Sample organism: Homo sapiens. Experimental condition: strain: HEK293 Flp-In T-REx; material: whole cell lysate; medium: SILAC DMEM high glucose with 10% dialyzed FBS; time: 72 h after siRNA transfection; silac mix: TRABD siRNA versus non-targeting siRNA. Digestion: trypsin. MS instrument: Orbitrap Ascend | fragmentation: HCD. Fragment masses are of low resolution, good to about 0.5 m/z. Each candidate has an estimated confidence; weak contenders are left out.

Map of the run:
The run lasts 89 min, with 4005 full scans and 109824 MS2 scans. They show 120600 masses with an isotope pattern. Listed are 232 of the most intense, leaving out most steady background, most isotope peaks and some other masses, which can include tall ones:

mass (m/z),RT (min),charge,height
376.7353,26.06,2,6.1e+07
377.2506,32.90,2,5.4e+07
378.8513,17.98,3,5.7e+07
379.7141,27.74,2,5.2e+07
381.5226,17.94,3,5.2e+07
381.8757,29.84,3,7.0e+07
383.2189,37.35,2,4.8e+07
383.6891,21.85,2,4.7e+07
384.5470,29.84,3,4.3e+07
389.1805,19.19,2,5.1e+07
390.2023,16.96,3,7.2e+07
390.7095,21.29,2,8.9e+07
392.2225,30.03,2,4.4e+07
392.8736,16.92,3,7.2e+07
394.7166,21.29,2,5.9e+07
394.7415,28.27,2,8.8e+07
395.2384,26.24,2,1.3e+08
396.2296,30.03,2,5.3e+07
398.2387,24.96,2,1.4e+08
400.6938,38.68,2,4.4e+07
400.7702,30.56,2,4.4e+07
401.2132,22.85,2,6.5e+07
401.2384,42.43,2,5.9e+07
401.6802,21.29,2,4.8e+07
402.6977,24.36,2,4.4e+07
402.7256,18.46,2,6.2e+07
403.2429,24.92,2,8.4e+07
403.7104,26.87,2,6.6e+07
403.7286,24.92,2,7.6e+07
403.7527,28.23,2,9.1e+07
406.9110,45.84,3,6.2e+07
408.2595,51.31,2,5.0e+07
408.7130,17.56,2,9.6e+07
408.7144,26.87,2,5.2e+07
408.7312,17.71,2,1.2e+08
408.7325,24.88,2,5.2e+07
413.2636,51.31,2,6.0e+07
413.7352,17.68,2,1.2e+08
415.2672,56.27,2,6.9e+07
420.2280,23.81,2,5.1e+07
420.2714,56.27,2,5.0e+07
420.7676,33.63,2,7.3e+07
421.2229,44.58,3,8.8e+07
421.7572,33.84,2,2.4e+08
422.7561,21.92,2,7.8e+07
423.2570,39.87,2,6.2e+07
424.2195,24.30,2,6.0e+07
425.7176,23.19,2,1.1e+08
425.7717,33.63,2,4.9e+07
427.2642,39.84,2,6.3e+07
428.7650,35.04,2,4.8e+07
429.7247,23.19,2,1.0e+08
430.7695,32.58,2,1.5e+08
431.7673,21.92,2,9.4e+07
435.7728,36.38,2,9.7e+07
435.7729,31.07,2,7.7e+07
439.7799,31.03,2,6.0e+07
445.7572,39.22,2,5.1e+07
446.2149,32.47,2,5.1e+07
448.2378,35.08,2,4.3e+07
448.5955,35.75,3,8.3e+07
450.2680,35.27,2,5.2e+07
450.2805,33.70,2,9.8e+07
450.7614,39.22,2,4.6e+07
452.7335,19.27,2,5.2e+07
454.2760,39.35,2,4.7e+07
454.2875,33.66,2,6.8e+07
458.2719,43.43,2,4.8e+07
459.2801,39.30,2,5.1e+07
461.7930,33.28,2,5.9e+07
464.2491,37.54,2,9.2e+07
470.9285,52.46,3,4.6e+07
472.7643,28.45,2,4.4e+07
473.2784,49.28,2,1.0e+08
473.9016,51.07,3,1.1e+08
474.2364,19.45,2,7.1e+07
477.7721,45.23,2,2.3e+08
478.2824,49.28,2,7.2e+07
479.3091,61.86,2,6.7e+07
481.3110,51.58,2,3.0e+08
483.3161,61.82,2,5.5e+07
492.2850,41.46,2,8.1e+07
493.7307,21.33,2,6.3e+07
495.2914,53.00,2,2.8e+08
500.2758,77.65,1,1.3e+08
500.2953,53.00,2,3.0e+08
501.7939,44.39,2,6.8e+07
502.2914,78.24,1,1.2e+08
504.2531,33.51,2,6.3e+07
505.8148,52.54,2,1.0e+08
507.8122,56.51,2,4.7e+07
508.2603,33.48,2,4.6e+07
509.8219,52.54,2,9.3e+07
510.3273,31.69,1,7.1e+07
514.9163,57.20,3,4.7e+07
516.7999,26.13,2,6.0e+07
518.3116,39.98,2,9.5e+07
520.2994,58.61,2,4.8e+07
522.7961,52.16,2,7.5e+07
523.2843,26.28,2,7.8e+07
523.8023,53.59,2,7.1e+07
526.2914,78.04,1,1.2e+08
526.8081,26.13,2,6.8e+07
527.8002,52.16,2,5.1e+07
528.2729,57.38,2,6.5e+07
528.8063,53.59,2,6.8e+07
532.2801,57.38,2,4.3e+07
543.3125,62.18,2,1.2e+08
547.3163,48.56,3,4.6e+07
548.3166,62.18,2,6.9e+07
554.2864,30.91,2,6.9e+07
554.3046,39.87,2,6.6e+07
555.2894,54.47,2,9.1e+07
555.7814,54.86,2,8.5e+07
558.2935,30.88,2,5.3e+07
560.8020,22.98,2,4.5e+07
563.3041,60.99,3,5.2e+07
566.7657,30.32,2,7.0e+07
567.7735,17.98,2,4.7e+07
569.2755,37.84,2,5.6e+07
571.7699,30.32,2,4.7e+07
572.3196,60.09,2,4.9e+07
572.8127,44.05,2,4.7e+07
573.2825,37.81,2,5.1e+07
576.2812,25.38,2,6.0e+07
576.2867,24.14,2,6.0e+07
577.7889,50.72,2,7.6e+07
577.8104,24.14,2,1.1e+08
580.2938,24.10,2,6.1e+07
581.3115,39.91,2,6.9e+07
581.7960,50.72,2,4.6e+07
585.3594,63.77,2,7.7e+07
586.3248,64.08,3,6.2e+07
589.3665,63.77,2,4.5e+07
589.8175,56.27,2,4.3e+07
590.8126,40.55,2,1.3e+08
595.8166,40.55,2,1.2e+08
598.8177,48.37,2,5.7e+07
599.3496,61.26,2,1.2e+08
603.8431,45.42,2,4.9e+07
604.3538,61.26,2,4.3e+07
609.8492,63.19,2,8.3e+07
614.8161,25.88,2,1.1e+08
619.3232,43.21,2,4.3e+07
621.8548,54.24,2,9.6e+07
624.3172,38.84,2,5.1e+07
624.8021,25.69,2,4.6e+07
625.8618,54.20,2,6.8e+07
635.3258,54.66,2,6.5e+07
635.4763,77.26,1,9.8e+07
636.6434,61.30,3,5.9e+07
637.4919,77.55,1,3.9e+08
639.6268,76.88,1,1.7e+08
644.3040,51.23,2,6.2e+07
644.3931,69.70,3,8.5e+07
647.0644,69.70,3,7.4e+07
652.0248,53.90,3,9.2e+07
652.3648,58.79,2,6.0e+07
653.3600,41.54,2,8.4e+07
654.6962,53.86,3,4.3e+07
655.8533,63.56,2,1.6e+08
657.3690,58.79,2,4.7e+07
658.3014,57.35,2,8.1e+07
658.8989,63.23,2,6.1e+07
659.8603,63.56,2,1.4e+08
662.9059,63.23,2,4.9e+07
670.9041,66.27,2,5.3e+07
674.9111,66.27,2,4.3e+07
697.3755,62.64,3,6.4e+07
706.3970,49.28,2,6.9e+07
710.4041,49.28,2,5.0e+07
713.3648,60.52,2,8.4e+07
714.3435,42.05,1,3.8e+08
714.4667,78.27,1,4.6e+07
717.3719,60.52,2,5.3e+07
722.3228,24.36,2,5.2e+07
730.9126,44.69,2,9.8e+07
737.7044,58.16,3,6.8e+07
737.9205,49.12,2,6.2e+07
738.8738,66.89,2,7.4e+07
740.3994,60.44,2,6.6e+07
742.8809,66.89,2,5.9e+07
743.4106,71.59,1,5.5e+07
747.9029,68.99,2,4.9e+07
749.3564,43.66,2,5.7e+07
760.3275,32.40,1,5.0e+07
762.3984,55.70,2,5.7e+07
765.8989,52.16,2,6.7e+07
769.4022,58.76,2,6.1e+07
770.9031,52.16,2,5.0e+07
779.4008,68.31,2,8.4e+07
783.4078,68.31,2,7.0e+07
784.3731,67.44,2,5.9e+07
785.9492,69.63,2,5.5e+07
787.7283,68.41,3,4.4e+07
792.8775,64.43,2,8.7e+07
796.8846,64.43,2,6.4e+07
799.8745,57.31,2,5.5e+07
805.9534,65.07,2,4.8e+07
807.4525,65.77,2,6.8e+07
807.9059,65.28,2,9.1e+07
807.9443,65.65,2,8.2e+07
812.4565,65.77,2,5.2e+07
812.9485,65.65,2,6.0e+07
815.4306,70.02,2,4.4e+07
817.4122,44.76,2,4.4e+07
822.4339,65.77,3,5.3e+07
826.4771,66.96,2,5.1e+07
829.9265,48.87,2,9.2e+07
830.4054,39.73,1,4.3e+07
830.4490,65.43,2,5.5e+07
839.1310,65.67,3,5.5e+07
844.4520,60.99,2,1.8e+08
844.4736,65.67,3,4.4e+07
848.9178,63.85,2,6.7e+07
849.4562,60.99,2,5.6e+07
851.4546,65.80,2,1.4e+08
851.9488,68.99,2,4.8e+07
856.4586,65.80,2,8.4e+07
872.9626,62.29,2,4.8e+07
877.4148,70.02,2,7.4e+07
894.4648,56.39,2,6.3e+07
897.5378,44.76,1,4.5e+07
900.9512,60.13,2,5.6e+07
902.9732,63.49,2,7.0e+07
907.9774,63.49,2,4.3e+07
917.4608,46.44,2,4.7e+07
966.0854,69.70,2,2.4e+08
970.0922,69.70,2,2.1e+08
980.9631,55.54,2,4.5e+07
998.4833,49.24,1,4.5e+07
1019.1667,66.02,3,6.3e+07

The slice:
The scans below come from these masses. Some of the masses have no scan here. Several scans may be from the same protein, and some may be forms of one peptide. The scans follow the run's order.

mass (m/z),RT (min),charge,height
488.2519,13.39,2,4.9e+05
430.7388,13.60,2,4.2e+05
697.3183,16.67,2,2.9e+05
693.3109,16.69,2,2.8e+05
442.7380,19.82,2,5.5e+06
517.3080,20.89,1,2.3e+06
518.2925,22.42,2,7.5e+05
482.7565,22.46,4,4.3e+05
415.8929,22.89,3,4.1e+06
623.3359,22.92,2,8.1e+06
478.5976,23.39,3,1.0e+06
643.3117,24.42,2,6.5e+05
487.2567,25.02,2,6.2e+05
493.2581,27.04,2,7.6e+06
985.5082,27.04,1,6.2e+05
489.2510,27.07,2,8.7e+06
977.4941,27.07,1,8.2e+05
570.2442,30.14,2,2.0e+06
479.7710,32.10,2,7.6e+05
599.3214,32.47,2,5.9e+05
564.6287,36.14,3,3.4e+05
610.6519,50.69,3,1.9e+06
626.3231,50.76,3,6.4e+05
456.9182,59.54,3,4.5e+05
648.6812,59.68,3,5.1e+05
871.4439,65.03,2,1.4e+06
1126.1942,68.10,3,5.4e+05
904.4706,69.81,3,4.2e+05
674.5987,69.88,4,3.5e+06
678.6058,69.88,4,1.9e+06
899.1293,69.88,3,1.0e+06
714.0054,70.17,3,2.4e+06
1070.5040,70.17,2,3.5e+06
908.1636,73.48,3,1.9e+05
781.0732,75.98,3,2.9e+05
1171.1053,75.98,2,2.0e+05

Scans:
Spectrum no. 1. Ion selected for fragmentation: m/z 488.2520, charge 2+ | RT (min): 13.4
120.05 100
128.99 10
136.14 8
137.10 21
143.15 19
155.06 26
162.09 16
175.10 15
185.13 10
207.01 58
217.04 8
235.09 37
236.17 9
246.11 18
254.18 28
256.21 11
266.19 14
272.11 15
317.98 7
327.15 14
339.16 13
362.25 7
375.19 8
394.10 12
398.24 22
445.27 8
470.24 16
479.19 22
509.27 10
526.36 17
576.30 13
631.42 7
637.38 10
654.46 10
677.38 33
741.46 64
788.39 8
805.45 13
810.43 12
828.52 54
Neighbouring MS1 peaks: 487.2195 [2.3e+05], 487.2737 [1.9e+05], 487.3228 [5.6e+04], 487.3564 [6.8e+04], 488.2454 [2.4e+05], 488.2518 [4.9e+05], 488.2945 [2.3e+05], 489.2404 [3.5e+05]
Putative IDs:
1) FSSQQAATK[+8.0142] - 0.99
Protein: PC4 and SFRS1-interacting protein (PSIP1, O75475)
Annotated peaks: y1 at 155.06, y2 at 256.21, y3 at 327.15, y4 at 398.24, y5 at 526.36, y6 at 654.46, y7 at 741.46, y8 at 828.52, b2 at 235.09, y1-H2O at 137.10, y5-NH3 at 509.27, y6-NH3 at 637.38, y7-H2O^2+ at 362.25, y8-H2O at 810.43, b2-H2O at 217.04, b6-H2O at 631.42, a2 at 207.01, precursor-H2O^2+ at 479.19

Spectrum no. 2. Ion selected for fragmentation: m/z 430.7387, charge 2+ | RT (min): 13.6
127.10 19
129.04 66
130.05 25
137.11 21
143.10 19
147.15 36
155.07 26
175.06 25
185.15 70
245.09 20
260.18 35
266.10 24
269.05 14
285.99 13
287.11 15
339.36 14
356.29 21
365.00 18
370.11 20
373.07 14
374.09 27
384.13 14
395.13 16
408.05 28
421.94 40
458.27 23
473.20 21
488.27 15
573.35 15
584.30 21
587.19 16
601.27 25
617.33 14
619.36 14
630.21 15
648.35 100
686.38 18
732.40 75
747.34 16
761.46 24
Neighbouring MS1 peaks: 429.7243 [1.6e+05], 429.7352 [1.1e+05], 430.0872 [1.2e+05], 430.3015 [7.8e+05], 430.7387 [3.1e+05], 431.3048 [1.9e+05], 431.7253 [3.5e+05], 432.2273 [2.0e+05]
Putative IDs:
1) KDEEVLK - 0.80
Annotated peaks: y1 at 147.15, y2 at 260.18, y4 at 488.27, y5 at 617.33, y6 at 732.40, b3 at 373.07, b5 at 601.27, y1-H2O at 129.04, b3-NH3 at 356.29, b5-NH3 at 584.30, precursor-H2O^2+ at 421.94

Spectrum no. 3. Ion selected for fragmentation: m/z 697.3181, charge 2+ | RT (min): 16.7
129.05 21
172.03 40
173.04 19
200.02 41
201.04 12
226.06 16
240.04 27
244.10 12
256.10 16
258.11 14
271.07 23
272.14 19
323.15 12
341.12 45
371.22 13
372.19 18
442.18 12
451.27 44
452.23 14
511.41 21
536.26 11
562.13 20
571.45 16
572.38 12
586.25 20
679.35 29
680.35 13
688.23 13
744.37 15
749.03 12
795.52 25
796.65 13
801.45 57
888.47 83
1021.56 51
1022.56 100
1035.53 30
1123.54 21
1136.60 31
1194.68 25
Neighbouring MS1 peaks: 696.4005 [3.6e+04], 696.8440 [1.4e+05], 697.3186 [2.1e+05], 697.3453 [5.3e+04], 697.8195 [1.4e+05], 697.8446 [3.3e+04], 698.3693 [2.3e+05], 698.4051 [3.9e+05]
Putative IDs:
1) EQTFSGGTSQDTK[+8.0142] - 0.99
Protein: Thyroid hormone receptor-associated protein 3 (THRAP3, Q9Y2W1)
Annotated peaks: y2 at 256.10, y3 at 371.22, y5 at 586.25, y7 at 744.37, y8 at 801.45, y9 at 888.47, y10 at 1035.53, y11 at 1136.60, b2 at 258.11, b2-H2O at 240.04, b3-H2O at 341.12, a7 at 679.35, precursor-H2O^2+ at 688.23

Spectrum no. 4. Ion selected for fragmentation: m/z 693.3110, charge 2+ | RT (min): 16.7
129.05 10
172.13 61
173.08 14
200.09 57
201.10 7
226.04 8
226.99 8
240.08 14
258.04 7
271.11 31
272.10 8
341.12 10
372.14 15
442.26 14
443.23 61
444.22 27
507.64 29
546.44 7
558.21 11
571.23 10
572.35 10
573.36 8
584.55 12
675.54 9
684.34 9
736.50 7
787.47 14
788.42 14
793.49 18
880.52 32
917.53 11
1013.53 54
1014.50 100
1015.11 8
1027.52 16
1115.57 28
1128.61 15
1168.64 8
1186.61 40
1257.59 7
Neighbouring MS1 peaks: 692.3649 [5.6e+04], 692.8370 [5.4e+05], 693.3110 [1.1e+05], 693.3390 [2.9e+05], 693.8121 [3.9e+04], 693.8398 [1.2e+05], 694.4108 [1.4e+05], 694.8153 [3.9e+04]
Relative to scan 3, the neutral mass is about 8.01 Da lighter. Recurring here: scan 3's b2. Shifted by that mass: scan 3's y7 to 736.50, y8 to 793.49, y9 to 880.52, y10 to 1027.52, y11 to 1128.61.
Putative IDs:
1) EQTFSGGTSQDTK - 0.90
Protein: Thyroid hormone receptor-associated protein 3 (THRAP3, Q9Y2W1)
Annotated peaks: y7 at 736.50, y8 at 793.49, y9 at 880.52, y10 at 1027.52, y11 at 1128.61, b2 at 258.04, y1-H2O at 129.05, b2-H2O at 240.08, b3-H2O at 341.12, precursor-H2O^2+ at 684.34

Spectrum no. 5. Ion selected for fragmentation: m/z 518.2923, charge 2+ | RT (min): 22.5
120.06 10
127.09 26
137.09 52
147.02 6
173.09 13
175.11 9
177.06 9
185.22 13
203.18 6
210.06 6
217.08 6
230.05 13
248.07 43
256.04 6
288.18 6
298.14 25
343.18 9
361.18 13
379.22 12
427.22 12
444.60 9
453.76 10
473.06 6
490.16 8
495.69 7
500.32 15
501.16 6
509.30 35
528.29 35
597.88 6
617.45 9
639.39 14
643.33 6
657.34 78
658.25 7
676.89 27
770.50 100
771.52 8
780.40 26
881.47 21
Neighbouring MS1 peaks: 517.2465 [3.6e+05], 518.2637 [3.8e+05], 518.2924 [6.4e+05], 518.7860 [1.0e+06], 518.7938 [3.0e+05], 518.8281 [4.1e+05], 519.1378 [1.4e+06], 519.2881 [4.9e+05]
Putative IDs:
1) EK[+8.0142]IETELR[+10.0083] - 0.99
Protein: 14-3-3 protein zeta/delta (YWHAZ, P63104)
Annotated peaks: y1 at 185.22, y2 at 298.14, y3 at 427.22, y4 at 528.29, y5 at 657.34, y6 at 770.50, y7^2+ at 453.76, b3 at 379.22, y5-H2O at 639.39, b2-H2O at 248.07, b3-H2O at 361.18, b4-H2O at 490.16, precursor-H2O^2+ at 509.30, y5 M+1 at 658.25, y6 M+1 at 771.52

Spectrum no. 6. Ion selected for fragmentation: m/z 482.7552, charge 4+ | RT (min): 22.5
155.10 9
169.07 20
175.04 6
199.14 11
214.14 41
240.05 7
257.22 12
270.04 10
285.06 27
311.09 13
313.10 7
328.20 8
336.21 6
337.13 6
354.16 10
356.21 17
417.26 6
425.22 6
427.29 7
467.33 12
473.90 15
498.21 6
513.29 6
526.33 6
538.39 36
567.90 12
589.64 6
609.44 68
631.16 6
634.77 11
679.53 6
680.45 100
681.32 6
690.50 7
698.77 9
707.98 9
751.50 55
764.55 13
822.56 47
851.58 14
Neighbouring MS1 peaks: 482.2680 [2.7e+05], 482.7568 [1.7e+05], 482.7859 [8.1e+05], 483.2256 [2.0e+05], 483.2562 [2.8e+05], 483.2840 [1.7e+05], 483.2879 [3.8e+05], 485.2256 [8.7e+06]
Putative IDs:
1) IISSIEQK[+8.0142]EENK[+8.0142]GGEDK[+8.0142] - 0.40
Protein: 14-3-3 protein epsilon (YWHAE, P62258), if the peptide is right
Annotated peaks: y1 at 155.10, y2 at 270.04, y5 at 513.29, y5^2+ at 257.22, y12^2+ at 707.98, y13^2+ at 764.55, y15^2+ at 851.58, a2 at 199.14

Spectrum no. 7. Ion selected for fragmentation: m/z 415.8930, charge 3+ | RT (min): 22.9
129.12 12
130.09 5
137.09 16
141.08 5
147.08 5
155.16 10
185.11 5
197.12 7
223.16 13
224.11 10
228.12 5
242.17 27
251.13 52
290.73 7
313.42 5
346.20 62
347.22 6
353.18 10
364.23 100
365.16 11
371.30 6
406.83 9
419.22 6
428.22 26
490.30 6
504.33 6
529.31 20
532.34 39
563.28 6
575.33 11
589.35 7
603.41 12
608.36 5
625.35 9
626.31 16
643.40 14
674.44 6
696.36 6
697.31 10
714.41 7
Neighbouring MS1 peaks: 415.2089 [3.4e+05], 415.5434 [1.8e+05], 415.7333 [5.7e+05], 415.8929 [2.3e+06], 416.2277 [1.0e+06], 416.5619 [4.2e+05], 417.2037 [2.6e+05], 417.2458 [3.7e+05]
Putative IDs:
1) HLIPAANTGESK[+8.0142] - 0.99
Protein: 14-3-3 protein epsilon (YWHAE, P62258)
Annotated peaks: y1 at 155.16, y2 at 242.17, y3 at 371.30, y4 at 428.22, y5 at 529.31, y6 at 643.40, y7 at 714.41, b2 at 251.13, b3 at 364.23, b5 at 532.34, b6 at 603.41, y1-H2O at 137.09, y3-H2O at 353.18, y6-H2O at 625.35, y6-NH3 at 626.31, y7-H2O at 696.36, y7-NH3 at 697.31, b3-H2O at 346.20, a2 at 223.16, a5 at 504.33, b3 M+1 at 365.16

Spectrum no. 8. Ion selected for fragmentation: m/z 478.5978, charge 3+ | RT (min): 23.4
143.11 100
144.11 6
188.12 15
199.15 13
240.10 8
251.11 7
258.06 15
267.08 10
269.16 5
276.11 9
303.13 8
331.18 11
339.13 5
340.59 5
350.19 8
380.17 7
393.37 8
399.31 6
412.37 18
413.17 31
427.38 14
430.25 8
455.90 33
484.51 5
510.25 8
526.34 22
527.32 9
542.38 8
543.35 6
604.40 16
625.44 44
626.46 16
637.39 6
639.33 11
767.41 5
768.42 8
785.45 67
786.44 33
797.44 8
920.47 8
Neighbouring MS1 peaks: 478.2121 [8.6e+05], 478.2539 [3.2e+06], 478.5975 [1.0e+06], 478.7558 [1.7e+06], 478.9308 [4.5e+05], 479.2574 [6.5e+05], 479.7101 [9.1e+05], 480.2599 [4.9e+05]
Putative IDs:
1) IISSIEQK[+8.0142]EENK[+8.0142] - 0.75
Protein: 14-3-3 protein epsilon (YWHAE, P62258), if the peptide is right
Annotated peaks: y2 at 269.16, y7 at 920.47, y10^2+ at 604.40, y2-H2O at 251.11, y3-H2O at 380.17, b6-H2O at 625.44, a2 at 199.15, b6-H2O M+1 at 626.46

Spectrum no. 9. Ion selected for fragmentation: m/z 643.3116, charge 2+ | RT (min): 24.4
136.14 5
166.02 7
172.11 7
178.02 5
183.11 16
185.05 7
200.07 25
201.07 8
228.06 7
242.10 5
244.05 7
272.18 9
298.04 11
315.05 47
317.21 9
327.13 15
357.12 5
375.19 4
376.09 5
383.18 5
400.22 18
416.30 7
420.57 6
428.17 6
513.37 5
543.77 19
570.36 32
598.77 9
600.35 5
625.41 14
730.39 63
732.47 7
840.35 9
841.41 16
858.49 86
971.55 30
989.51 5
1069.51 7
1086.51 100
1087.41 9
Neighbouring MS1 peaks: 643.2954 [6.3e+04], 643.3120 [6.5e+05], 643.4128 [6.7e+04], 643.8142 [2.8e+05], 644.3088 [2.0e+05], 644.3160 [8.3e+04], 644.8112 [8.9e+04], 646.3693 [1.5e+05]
Putative IDs:
1) AQDIQC[+57.0215]GLQSR[+10.0083] - 0.99
Protein: NudC domain-containing protein 2 (NUDCD2, Q8WVJ2)
Annotated peaks: y1 at 185.05, y2 at 272.18, y3 at 400.22, y4 at 513.37, y5 at 570.36, y6 at 730.39, y7 at 858.49, y8 at 971.55, y9 at 1086.51, y9^2+ at 543.77, b2 at 200.07, b3 at 315.05, b4 at 428.17, y3-NH3 at 383.18, y7-H2O at 840.35, y7-NH3 at 841.41, y9-NH3 at 1069.51, y10-H2O^2+ at 598.77, b2-NH3 at 183.11, b3-NH3 at 298.04, a2 at 172.11, y9 M+1 at 1087.41

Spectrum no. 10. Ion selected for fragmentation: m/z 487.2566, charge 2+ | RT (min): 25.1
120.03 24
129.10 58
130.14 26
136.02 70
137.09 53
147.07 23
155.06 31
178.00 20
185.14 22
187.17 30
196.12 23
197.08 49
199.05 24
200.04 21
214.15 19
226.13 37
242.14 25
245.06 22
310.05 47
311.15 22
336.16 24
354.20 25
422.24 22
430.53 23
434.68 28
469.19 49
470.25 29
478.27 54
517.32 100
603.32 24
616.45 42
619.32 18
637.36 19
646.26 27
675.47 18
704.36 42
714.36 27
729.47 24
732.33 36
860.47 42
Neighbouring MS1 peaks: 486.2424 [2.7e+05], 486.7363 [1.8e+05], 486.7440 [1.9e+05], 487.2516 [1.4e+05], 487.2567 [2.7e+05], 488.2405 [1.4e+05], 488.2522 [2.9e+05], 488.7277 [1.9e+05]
Putative IDs:
1) EDLVYQAK[+8.0142] - 0.99
Protein: 14-3-3 protein epsilon (YWHAE, P62258)
Annotated peaks: y1 at 155.06, y2 at 226.13, y3 at 354.20, y4 at 517.32, y5 at 616.45, y6 at 729.47, b2 at 245.06, y3-H2O at 336.16, precursor-H2O^2+ at 478.27, imm. Y at 136.02

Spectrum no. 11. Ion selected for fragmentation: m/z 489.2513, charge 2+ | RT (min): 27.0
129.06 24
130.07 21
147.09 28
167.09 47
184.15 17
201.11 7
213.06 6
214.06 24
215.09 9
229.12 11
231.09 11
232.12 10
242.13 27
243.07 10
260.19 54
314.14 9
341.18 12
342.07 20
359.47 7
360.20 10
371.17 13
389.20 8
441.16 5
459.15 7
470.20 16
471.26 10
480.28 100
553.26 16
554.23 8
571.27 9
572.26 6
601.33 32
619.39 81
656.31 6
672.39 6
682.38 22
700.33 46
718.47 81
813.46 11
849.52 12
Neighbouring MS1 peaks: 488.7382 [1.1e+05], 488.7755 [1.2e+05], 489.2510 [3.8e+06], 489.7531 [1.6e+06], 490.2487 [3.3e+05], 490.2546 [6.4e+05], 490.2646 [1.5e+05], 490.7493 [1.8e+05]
Putative IDs:
1) QMVETELK - 0.99
Protein: 14-3-3 protein epsilon (YWHAE, P62258)
Annotated peaks: y1 at 147.09, y3 at 389.20, y5 at 619.39, y6 at 718.47, y7 at 849.52, b2-H2O at 242.13, b3-H2O at 341.18, b3-NH3 at 342.07, b4-H2O at 470.20, b5-H2O at 571.27, b6-H2O at 700.33, b7-H2O at 813.46, b2 or y2 at 260.19, precursor-H2O^2+ at 480.28

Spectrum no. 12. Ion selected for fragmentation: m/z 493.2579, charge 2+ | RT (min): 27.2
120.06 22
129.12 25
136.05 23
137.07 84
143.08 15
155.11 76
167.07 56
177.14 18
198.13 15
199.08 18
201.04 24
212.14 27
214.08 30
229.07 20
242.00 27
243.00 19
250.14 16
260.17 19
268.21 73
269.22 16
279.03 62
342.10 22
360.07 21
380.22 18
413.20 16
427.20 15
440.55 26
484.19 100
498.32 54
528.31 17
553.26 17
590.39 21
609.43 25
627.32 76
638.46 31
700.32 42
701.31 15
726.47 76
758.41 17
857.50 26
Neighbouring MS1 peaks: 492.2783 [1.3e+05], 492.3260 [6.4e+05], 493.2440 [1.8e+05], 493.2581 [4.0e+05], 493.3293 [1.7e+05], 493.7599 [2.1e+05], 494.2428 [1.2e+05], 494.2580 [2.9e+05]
Compared with scan 11, the neutral mass is about 8.01 Da heavier. Shifted by that mass: that scan's y1 to 155.11, y5 to 627.32, y6 to 726.47, y7 to 857.50.
Putative IDs:
1) QMVETELK[+8.0142] - 0.99
Protein: 14-3-3 protein epsilon (YWHAE, P62258)
Annotated peaks: y1 at 155.11, y2 at 268.21, y4 at 498.32, y5 at 627.32, y6 at 726.47, y7 at 857.50, b2 at 260.17, y1-H2O at 137.07, y3-NH3 at 380.22, b3-NH3 at 342.10, b6-H2O at 700.32, y2-H2O or y4^2+ at 250.14, precursor-H2O^2+ at 484.19

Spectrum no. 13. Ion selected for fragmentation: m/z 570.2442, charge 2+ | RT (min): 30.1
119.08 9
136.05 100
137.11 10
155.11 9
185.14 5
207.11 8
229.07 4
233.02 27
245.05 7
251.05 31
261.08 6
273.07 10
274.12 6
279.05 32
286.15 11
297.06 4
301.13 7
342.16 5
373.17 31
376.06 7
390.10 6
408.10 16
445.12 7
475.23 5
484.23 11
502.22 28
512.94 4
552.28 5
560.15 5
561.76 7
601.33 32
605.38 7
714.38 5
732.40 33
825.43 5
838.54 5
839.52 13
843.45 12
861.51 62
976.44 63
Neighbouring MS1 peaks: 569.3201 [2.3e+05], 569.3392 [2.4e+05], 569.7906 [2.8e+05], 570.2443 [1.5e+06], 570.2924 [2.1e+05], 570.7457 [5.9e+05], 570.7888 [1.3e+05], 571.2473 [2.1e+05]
Putative IDs:
1) YDEMVESMK[+8.0142] - 0.99
Protein: 14-3-3 protein epsilon (YWHAE, P62258)
Annotated peaks: y1 at 155.11, y2 at 286.15, y3 at 373.17, y4 at 502.22, y5 at 601.33, y5^2+ at 301.13, y6 at 732.40, y7 at 861.51, y8 at 976.44, b2 at 279.05, b3 at 408.10, y4-H2O at 484.23, y6-H2O at 714.38, y7-H2O at 843.45, b2-H2O at 261.08, b3-H2O at 390.10, a2 at 251.05

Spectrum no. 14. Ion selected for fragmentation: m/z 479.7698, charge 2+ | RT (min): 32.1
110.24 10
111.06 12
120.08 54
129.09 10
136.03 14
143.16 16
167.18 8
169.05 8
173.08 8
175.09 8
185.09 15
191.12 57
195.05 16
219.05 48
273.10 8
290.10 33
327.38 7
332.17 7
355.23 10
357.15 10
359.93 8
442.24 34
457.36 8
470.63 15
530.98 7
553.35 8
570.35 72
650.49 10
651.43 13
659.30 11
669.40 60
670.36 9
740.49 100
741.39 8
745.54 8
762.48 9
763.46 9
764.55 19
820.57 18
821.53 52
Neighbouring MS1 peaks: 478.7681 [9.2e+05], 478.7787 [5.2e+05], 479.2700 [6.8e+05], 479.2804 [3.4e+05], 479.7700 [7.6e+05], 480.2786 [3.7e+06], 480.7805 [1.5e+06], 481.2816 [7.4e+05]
Putative IDs:
1) AFAVQSAVR[+10.0083] - 0.99
Protein: Ribosome biogenesis protein BMS1 homolog (BMS1, Q14692)
Annotated peaks: y1 at 185.09, y3 at 355.23, y4 at 442.24, y5 at 570.35, y6 at 669.40, y7 at 740.49, b2 at 219.05, b3 at 290.10, y1-H2O at 167.18, y5-NH3 at 553.35, y6-H2O at 651.43, b3-NH3 at 273.10, a2 at 191.12, precursor-H2O^2+ at 470.63, imm. F at 120.08, y6 M+1 at 670.36, y7 M+1 at 741.39

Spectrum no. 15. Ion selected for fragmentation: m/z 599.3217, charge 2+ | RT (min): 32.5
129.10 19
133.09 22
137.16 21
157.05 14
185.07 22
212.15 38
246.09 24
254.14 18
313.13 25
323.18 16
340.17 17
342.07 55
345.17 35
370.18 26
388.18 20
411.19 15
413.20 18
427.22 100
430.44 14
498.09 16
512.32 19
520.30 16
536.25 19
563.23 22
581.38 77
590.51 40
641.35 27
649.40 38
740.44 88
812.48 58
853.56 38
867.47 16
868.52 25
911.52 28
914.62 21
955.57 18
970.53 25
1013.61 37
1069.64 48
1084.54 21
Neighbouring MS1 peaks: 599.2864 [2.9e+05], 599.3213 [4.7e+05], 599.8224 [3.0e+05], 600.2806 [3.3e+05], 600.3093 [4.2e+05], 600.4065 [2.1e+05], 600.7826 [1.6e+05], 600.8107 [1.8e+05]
Putative IDs:
1) LAC[+57.0215]IVETAQGK[+8.0142] - 0.99
Protein: ATP-dependent RNA helicase DHX29 (DHX29, Q7Z478)
Annotated peaks: y2 at 212.15, y3 at 340.17, y4 at 411.19, y5 at 512.32, y6 at 641.35, y7 at 740.44, y8 at 853.56, y8^2+ at 427.22, y9 at 1013.61, y10 at 1084.54, b2 at 185.07, b3 at 345.17, y1-H2O at 137.16, y3-NH3 at 323.18, a2 at 157.05, precursor-H2O^2+ at 590.51

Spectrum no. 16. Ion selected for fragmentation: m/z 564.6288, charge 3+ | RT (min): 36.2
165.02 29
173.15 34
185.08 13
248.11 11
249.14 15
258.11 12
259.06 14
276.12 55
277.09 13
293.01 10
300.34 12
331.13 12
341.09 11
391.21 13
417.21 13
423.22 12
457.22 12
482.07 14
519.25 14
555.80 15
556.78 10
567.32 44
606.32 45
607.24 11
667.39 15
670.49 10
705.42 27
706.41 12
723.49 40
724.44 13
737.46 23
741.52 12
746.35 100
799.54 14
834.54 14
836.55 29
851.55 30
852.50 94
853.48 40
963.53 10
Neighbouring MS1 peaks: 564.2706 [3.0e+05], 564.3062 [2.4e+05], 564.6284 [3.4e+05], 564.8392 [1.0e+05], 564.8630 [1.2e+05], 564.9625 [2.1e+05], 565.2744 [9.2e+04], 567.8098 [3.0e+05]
Putative IDs:
1) SIGTC[+57.0215]NR[+10.0083]PLGAGEALR[+10.0083] - 0.40
Protein: Spermatid perinuclear RNA-binding protein (STRBP, Q96SI9), if the peptide is right
Annotated peaks: y1 at 185.08, y12^2+ at 667.39, y14^2+ at 746.35, b3 at 258.11, b5 at 519.25, b7 at 799.54, y14-H2O^2+ at 737.46, a2 at 173.15

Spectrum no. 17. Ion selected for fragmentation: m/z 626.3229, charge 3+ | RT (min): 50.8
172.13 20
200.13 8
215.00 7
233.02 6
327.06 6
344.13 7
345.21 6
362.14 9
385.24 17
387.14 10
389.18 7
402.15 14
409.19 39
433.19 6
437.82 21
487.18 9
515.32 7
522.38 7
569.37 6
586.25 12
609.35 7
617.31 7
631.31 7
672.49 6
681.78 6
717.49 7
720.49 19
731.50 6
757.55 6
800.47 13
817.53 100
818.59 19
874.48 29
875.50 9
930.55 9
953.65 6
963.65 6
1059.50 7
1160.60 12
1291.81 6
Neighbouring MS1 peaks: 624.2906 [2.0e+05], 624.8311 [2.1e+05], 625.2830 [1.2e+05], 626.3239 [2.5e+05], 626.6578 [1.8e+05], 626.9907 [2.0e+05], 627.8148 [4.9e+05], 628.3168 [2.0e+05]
Putative IDs:
1) [+57.0215]-AASDIAMTELPPTHPIR - 0.85
Protein: 14-3-3 protein epsilon (YWHAE, P62258)
Annotated peaks: y3 at 385.24, y4 at 522.38, y6 at 720.49, y7 at 817.53, y8 at 930.55, y9 at 1059.50, y10 at 1160.60, y11 at 1291.81, y12^2+ at 681.78, b2 at 200.13, b4 at 402.15, b5 at 515.32, b6 at 586.25, b7 at 717.49, y7-NH3 at 800.47, a2 at 172.13, y7 M+1 at 818.59

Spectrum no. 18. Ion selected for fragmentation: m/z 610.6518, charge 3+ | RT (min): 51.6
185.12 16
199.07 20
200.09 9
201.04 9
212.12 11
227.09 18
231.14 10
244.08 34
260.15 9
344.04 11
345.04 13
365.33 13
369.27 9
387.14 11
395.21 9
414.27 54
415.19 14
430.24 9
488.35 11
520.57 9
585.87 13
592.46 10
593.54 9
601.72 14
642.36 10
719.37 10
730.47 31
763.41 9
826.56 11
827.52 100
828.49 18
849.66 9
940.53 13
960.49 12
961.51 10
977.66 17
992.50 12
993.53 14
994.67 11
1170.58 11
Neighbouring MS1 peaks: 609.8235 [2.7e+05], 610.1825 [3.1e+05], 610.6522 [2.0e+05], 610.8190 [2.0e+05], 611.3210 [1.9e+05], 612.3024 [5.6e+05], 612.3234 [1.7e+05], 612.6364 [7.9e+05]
Putative IDs:
1) AASDIAMTELPPTHPIR[+10.0083] - 0.90
Protein: 14-3-3 protein epsilon (YWHAE, P62258)
Annotated peaks: y1 at 185.12, y3 at 395.21, y6 at 730.47, y7 at 827.52, y7^2+ at 414.27, y8 at 940.53, y10 at 1170.58, y10^2+ at 585.87, b4 at 345.04, b3-H2O at 212.12, a5 at 430.24, b7-H2O or y11-H2O^2+ at 642.36, y7 M+1 at 828.49

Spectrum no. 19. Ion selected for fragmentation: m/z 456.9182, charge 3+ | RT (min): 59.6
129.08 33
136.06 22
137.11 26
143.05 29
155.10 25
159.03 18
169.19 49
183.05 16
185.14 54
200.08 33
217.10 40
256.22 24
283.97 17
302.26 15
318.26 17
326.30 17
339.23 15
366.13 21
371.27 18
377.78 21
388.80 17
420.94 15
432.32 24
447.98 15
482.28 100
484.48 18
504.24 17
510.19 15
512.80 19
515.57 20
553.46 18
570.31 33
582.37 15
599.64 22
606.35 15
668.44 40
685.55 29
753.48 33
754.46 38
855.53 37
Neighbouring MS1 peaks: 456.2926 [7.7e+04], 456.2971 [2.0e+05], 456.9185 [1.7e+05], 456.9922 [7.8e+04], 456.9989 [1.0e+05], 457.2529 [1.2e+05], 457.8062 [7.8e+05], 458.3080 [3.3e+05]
Putative IDs:
1) IMGVLTHLDSFK[+8.0142] - 0.99
Protein: Ribosome biogenesis protein BMS1 homolog (BMS1, Q14692)
Annotated peaks: y1 at 155.10, y4 at 504.24, y6 at 754.46, y6^2+ at 377.78, y7 at 855.53, y1-H2O at 137.11, y3-H2O at 371.27, a2 at 217.10, y2 or b3 at 302.26

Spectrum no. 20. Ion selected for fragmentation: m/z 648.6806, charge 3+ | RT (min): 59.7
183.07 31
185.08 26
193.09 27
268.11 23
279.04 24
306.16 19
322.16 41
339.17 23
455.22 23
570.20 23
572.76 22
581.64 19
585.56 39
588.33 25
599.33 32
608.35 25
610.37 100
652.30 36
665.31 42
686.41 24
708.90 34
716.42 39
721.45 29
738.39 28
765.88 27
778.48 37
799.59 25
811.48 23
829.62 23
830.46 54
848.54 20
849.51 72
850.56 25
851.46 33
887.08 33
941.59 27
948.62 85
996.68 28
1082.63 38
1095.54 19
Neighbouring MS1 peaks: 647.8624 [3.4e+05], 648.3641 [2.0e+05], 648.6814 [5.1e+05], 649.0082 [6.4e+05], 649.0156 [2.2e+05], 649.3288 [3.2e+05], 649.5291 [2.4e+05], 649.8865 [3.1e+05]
Putative IDs:
1) HQTLQGLAFPLQPEAQR[+10.0083] - 0.99
Protein: Twinfilin-2 (TWF2, Q6IBS0)
Annotated peaks: y1 at 185.08, y5 at 610.37, y5^2+ at 306.16, y6 at 738.39, y7 at 851.46, y8 at 948.62, y9 at 1095.54, b5 at 608.35, b6 at 665.31, b7 at 778.48, b8 at 849.51, b9 at 996.68, b13^2+ at 716.42, y6-NH3 at 721.45, a3 at 339.17, b8 M+1 at 850.56

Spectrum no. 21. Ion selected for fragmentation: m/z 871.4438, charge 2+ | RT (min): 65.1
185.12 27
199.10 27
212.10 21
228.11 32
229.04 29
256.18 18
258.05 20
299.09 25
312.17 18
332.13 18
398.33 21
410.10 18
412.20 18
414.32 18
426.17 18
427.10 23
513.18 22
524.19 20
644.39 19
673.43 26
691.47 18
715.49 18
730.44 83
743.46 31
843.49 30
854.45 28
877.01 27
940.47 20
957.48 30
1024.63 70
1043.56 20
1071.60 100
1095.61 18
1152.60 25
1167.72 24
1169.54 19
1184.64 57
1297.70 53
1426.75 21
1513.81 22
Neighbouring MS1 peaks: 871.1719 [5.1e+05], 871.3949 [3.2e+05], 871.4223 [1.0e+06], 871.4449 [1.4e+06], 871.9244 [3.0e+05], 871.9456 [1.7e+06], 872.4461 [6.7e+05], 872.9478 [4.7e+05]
Putative IDs:
1) NNSELLNNLGNFINR[+10.0083] - 0.99
Protein: Methionine--tRNA ligase, cytoplasmic (MARS1, P56192)
Annotated peaks: y1 at 185.12, y3 at 412.20, y5 at 673.43, y6 at 730.44, y7 at 843.49, y8 at 957.48, y9 at 1071.60, y10 at 1184.64, y11 at 1297.70, y12 at 1426.75, y13 at 1513.81, b2 at 229.04, y8-NH3 at 940.47, b2-NH3 at 212.10, b4-H2O at 427.10, b3-NH3 or y2 at 299.09

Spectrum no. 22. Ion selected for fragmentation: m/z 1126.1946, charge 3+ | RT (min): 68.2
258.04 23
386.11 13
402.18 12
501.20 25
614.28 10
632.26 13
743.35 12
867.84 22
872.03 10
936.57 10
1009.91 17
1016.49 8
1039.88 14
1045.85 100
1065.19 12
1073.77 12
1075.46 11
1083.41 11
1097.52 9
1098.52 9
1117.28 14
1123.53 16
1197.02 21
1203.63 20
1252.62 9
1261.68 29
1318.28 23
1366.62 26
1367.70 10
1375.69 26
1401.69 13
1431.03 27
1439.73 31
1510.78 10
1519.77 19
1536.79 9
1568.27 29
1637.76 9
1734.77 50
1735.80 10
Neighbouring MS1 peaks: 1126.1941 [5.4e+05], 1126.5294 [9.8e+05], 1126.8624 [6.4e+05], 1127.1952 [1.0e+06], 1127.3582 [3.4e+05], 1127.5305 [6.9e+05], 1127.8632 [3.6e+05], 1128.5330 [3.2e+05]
Putative IDs:
1) AGLPC[+57.0215]QDLEFVQFHPTGIYGAGC[+57.0215]LITEGC[+57.0215]R[+10.0083] - 0.99
Protein: Succinate dehydrogenase [ubiquinone] flavoprotein subunit, mitochondrial (SDHA, P31040)
Annotated peaks: y3 at 402.18, y5 at 632.26, y9 at 1075.46, y11 at 1203.63, y12 at 1366.62, y14 at 1536.79, y15 at 1637.76, y16 at 1734.77, y16^2+ at 867.84, y17^2+ at 936.57, y18^2+ at 1009.91, y20^2+ at 1123.53, y21^2+ at 1197.02, y22^2+ at 1261.68, y23^2+ at 1318.28, y24^2+ at 1375.69, y25^2+ at 1439.73, y26^2+ at 1519.77, y27^2+ at 1568.27, y27^3+ at 1045.85, y5-H2O at 614.28, y19-H2O^2+ at 1065.19, y22-H2O^2+ at 1252.62, y26-H2O^2+ at 1510.78, y12 M+1 at 1367.70, y16 M+1 at 1735.80

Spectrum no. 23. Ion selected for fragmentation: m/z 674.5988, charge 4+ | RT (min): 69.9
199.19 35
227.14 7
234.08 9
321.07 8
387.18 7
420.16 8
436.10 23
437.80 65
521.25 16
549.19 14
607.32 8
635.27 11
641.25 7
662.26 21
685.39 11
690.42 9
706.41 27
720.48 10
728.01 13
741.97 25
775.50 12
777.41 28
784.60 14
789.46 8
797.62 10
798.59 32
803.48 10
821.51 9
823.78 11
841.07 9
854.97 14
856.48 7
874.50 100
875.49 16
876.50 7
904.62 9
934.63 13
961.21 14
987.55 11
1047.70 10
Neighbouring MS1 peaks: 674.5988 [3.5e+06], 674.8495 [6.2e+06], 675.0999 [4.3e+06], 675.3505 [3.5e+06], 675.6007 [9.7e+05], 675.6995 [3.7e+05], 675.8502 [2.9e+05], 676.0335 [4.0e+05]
Putative IDs:
1) LIC[+57.0215]C[+57.0215]DILDVLDKHLIPAANTGESK - 0.99
Protein: 14-3-3 protein epsilon (YWHAE, P62258)
Annotated peaks: y2 at 234.08, y4 at 420.16, y5 at 521.25, y6 at 635.27, y7 at 706.41, y8 at 777.41, y9 at 874.50, y9^2+ at 437.80, y10 at 987.55, y15^2+ at 797.62, y17^2+ at 904.62, y18^2+ at 961.21, y18^3+ at 641.25, y22^3+ at 823.78, b2 at 227.14, b3 at 387.18, b5 at 662.26, b6 at 775.50, b13^2+ at 798.59, b14^2+ at 854.97, b22^3+ at 821.51, y9-H2O at 856.48, a2 at 199.19, y9 M+1 at 875.49

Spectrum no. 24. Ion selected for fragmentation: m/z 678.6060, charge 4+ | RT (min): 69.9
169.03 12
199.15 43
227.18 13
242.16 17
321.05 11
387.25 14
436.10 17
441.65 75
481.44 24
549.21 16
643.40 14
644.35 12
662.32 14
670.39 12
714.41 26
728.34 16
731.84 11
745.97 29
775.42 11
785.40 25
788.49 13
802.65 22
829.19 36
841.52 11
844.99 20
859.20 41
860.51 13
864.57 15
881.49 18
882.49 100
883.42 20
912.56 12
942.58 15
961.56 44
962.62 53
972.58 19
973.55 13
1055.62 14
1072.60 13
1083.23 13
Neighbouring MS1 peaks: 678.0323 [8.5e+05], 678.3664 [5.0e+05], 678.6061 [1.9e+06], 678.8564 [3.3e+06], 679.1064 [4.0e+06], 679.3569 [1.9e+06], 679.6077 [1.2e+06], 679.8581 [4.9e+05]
Against scan 23, this peptide measures about 16.03 Da heavier. The peaks in common include scan 23's b2, b3, b5 and b6. Moved by the same mass, divided by the ion's charge: scan 23's y17^2+ to 912.56, y22^3+ to 829.19.
Putative IDs:
1) LIC[+57.0215]C[+57.0215]DILDVLDK[+8.0142]HLIPAANTGESK[+8.0142] - 0.99
Protein: 14-3-3 protein epsilon (YWHAE, P62258)
Annotated peaks: y2 at 242.16, y6 at 643.40, y7 at 714.41, y8 at 785.40, y9 at 882.49, y9^2+ at 441.65, y17^2+ at 912.56, y22^3+ at 829.19, b2 at 227.18, b3 at 387.25, b5 at 662.32, b6 at 775.42, b13^2+ at 802.65, b14^2+ at 859.20, a2 at 199.15, a7 at 860.51, y20^2+ or b19-H2O^2+ at 1083.23, y9 M+1 at 883.42

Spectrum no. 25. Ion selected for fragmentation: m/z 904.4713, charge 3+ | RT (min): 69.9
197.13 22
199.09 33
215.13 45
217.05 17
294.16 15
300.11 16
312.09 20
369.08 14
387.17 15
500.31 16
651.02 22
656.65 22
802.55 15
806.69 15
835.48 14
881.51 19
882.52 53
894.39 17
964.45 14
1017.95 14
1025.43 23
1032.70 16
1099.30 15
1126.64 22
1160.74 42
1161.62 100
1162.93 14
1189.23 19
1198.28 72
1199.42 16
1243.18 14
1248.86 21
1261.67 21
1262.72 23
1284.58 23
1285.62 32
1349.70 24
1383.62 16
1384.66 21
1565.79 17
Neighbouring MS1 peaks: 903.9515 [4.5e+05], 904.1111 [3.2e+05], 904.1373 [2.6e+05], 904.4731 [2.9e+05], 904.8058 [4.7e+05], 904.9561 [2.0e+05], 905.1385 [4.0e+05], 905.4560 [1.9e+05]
Putative IDs:
1) LIC[+57.0215]C[+57.0215]DILDVLDK[+8.0142]HLIPAANTGESK[+8.0142] - 0.45
Protein: 14-3-3 protein epsilon (YWHAE, P62258), if the peptide is right
Annotated peaks: y9 at 882.52, y19^2+ at 1025.43, y22^2+ at 1243.18, b3 at 387.17, b13^2+ at 802.55, b16^2+ at 964.45, b3-H2O at 369.08, a2 at 199.09, y21^2+ or b21-NH3^2+ at 1162.93

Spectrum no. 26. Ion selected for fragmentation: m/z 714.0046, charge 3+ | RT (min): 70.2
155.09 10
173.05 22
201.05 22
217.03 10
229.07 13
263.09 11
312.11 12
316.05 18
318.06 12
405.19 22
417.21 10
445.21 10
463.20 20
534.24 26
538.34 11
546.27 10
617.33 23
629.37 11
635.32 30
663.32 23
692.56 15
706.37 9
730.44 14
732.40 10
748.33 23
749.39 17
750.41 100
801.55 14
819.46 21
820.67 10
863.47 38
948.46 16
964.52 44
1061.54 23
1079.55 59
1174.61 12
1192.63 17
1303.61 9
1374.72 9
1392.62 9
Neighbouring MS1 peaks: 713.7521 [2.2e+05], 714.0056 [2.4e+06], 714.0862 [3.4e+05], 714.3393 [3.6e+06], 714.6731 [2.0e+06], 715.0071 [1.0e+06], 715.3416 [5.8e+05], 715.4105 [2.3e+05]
Putative IDs:
1) TAFDEAIAELDTLSEESYK[+8.0142] - 0.99
Protein: 14-3-3 protein zeta/delta (YWHAZ, P63104)
Annotated peaks: y3 at 405.19, y4 at 534.24, y5 at 663.32, y6 at 750.41, y7 at 863.47, y8 at 964.52, y9 at 1079.55, y10 at 1192.63, y12 at 1392.62, b2 at 173.05, b6 at 635.32, b7 at 748.33, b8 at 819.46, b9 at 948.46, b10 at 1061.54, y6-H2O at 732.40, y10-H2O at 1174.61, y11-H2O at 1303.61, y12-H2O at 1374.72, b4-H2O at 417.21, b5-H2O at 546.27, b6-H2O at 617.33, y1 or b2-H2O at 155.09, b14-H2O^2+ or b7-H2O at 730.44

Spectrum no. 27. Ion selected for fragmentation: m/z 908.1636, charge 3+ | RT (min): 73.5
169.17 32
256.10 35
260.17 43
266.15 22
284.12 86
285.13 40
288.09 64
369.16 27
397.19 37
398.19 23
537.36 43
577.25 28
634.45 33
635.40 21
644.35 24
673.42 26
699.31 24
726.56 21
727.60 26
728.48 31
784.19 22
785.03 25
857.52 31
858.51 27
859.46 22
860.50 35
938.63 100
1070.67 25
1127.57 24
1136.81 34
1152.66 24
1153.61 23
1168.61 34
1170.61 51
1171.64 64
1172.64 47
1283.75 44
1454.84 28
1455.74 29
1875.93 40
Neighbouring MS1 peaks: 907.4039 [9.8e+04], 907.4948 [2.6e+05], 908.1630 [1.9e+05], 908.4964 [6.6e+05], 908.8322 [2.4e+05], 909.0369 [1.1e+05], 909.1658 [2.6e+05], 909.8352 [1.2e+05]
Putative IDs:
1) TWYPVSIPAFYNPVTSLLK[+8.0142]PVGEK[+8.0142] - 0.90
Protein: Ribosome biogenesis protein BMS1 homolog (BMS1, Q14692)
Annotated peaks: y2 at 284.12, y5 at 537.36, y6 at 673.42, y12 at 1283.75, y13^2+ at 699.31, y17 at 1875.93, y17^2+ at 938.63, y21^2+ at 1136.81, b2 at 288.09, y2-H2O at 266.15, y10-NH3 at 1070.67, y21-H2O^2+ at 1127.57, a2 at 260.17

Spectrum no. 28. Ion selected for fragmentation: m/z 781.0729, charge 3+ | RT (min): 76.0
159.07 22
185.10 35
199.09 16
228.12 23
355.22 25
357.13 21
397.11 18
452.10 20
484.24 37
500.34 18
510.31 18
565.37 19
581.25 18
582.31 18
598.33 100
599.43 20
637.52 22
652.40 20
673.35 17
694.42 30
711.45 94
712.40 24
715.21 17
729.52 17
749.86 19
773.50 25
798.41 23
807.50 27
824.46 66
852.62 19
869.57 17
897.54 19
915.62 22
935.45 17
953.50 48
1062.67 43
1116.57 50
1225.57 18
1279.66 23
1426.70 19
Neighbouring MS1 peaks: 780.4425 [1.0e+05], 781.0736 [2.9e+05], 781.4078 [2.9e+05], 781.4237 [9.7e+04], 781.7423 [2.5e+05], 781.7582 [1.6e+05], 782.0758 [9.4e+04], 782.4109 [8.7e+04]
Putative IDs:
1) LGLALNFSVFYYEILNSPDR[+10.0083] - 0.99
Protein: 14-3-3 protein epsilon (YWHAE, P62258)
Annotated peaks: y1 at 185.10, y3 at 397.11, y3^2+ at 199.09, y4 at 484.24, y5 at 598.33, y6 at 711.45, y7 at 824.46, y8 at 953.50, y9 at 1116.57, y10 at 1279.66, y11 at 1426.70, b4 at 355.22, b7 at 729.52, b9 at 915.62, b10 at 1062.67, b11 at 1225.57, y5-NH3 at 581.25, y8-H2O at 935.45, b6-NH3 at 565.37, b9-H2O at 897.54, y5 M+1 at 599.43

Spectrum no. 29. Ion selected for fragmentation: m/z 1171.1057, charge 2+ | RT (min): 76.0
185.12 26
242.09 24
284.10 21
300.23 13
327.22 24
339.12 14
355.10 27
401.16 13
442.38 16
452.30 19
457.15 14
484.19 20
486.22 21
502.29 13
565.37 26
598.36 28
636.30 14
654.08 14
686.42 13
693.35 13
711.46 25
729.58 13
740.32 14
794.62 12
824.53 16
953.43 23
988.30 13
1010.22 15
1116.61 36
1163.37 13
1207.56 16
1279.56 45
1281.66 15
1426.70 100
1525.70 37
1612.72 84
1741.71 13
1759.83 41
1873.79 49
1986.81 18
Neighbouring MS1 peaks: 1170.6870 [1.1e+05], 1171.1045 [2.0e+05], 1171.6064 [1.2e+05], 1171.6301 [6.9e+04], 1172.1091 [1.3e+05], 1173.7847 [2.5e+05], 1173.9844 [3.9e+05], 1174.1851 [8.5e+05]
The same neutral mass as scan 28, in a different charge state and at about the same time. Shared peaks include scan 28's y1, y4, y5, y7, y8, y9, y10 and y11.
Putative IDs:
1) LGLALNFSVFYYEILNSPDR[+10.0083] - 0.99
Protein: 14-3-3 protein epsilon (YWHAE, P62258)
Annotated peaks: y1 at 185.12, y2 at 300.23, y4 at 484.19, y5 at 598.36, y7 at 824.53, y8 at 953.43, y9 at 1116.61, y10 at 1279.56, y11 at 1426.70, y12 at 1525.70, y13 at 1612.72, y14 at 1759.83, y15 at 1873.79, y16 at 1986.81, b3 at 284.10, b4 at 355.10, b7 at 729.58, y6-H2O at 693.35, y14-H2O at 1741.71, b6-NH3 at 565.37, b11-H2O at 1207.56, a4 at 327.22, y6 or b7-H2O at 711.46

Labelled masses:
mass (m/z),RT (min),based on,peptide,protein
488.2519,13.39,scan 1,FSSQQAATK[+8.0142],PSIP1
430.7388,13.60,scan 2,KDEEVLK (uncertain),-
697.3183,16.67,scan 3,EQTFSGGTSQDTK[+8.0142],THRAP3
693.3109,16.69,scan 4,EQTFSGGTSQDTK,THRAP3
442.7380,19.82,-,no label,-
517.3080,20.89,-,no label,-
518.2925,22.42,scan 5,EK[+8.0142]IETELR[+10.0083],YWHAZ
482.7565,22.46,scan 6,IISSIEQK[+8.0142]EENK[+8.0142]GGEDK[+8.0142] (only a guess),"YWHAE, if the peptide is right"
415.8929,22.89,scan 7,HLIPAANTGESK[+8.0142],YWHAE
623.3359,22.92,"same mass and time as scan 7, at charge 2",HLIPAANTGESK[+8.0142],YWHAE
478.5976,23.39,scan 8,IISSIEQK[+8.0142]EENK[+8.0142] (uncertain),"YWHAE, if the peptide is right"
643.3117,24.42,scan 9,AQDIQC[+57.0215]GLQSR[+10.0083],NUDCD2
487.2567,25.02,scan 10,EDLVYQAK[+8.0142],YWHAE
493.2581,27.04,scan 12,QMVETELK[+8.0142],YWHAE
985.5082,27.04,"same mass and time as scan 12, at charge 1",QMVETELK[+8.0142],YWHAE
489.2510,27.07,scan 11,QMVETELK,YWHAE
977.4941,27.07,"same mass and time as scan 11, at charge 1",QMVETELK,YWHAE
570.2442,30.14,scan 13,YDEMVESMK[+8.0142],YWHAE
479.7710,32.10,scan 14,AFAVQSAVR[+10.0083],BMS1
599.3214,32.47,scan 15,LAC[+57.0215]IVETAQGK[+8.0142],DHX29
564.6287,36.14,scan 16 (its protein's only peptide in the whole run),SIGTC[+57.0215]NR[+10.0083]PLGAGEALR[+10.0083] (only a guess),"STRBP, if the peptide is right (rests on one peptide)"
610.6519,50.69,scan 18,AASDIAMTELPPTHPIR[+10.0083],YWHAE
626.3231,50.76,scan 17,[+57.0215]-AASDIAMTELPPTHPIR,YWHAE
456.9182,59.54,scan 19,IMGVLTHLDSFK[+8.0142],BMS1
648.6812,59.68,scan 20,HQTLQGLAFPLQPEAQR[+10.0083],TWF2
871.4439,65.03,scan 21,NNSELLNNLGNFINR[+10.0083],MARS1
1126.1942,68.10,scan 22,AGLPC[+57.0215]QDLEFVQFHPTGIYGAGC[+57.0215]LITEGC[+57.0215]R[+10.0083],SDHA
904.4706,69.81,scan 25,LIC[+57.0215]C[+57.0215]DILDVLDK[+8.0142]HLIPAANTGESK[+8.0142] (only a guess),"YWHAE, if the peptide is right"
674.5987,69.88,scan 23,LIC[+57.0215]C[+57.0215]DILDVLDKHLIPAANTGESK,YWHAE
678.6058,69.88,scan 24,LIC[+57.0215]C[+57.0215]DILDVLDK[+8.0142]HLIPAANTGESK[+8.0142],YWHAE
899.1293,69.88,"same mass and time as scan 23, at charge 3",LIC[+57.0215]C[+57.0215]DILDVLDKHLIPAANTGESK,YWHAE
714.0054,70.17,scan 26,TAFDEAIAELDTLSEESYK[+8.0142],YWHAZ
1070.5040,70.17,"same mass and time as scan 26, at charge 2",TAFDEAIAELDTLSEESYK[+8.0142],YWHAZ
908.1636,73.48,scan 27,TWYPVSIPAFYNPVTSLLK[+8.0142]PVGEK[+8.0142],BMS1
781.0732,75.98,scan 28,LGLALNFSVFYYEILNSPDR[+10.0083],YWHAE
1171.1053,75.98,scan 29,LGLALNFSVFYYEILNSPDR[+10.0083],YWHAE

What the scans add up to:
- Scans 5 and 26: 2 peptides of 14-3-3 protein zeta/delta (YWHAZ, P63104). These scans cover residues 84-91 and 194-212 of its 245 residues.
- Scans 7, 10, 11, 12, 13, 17, 18, 23, 24, 28 and 29: 7 peptides of 14-3-3 protein epsilon (YWHAE, P62258). These scans cover residues 5-12, 20-28, 87-118 and 154-190 of its 255 residues. Scans 6, 8 and 25 may belong here too.
- Scans 14, 19 and 27: 3 peptides of Ribosome biogenesis protein BMS1 homolog (BMS1, Q14692). These scans cover residues 44-52, 179-190 and 1100-1123 of its 1282 residues.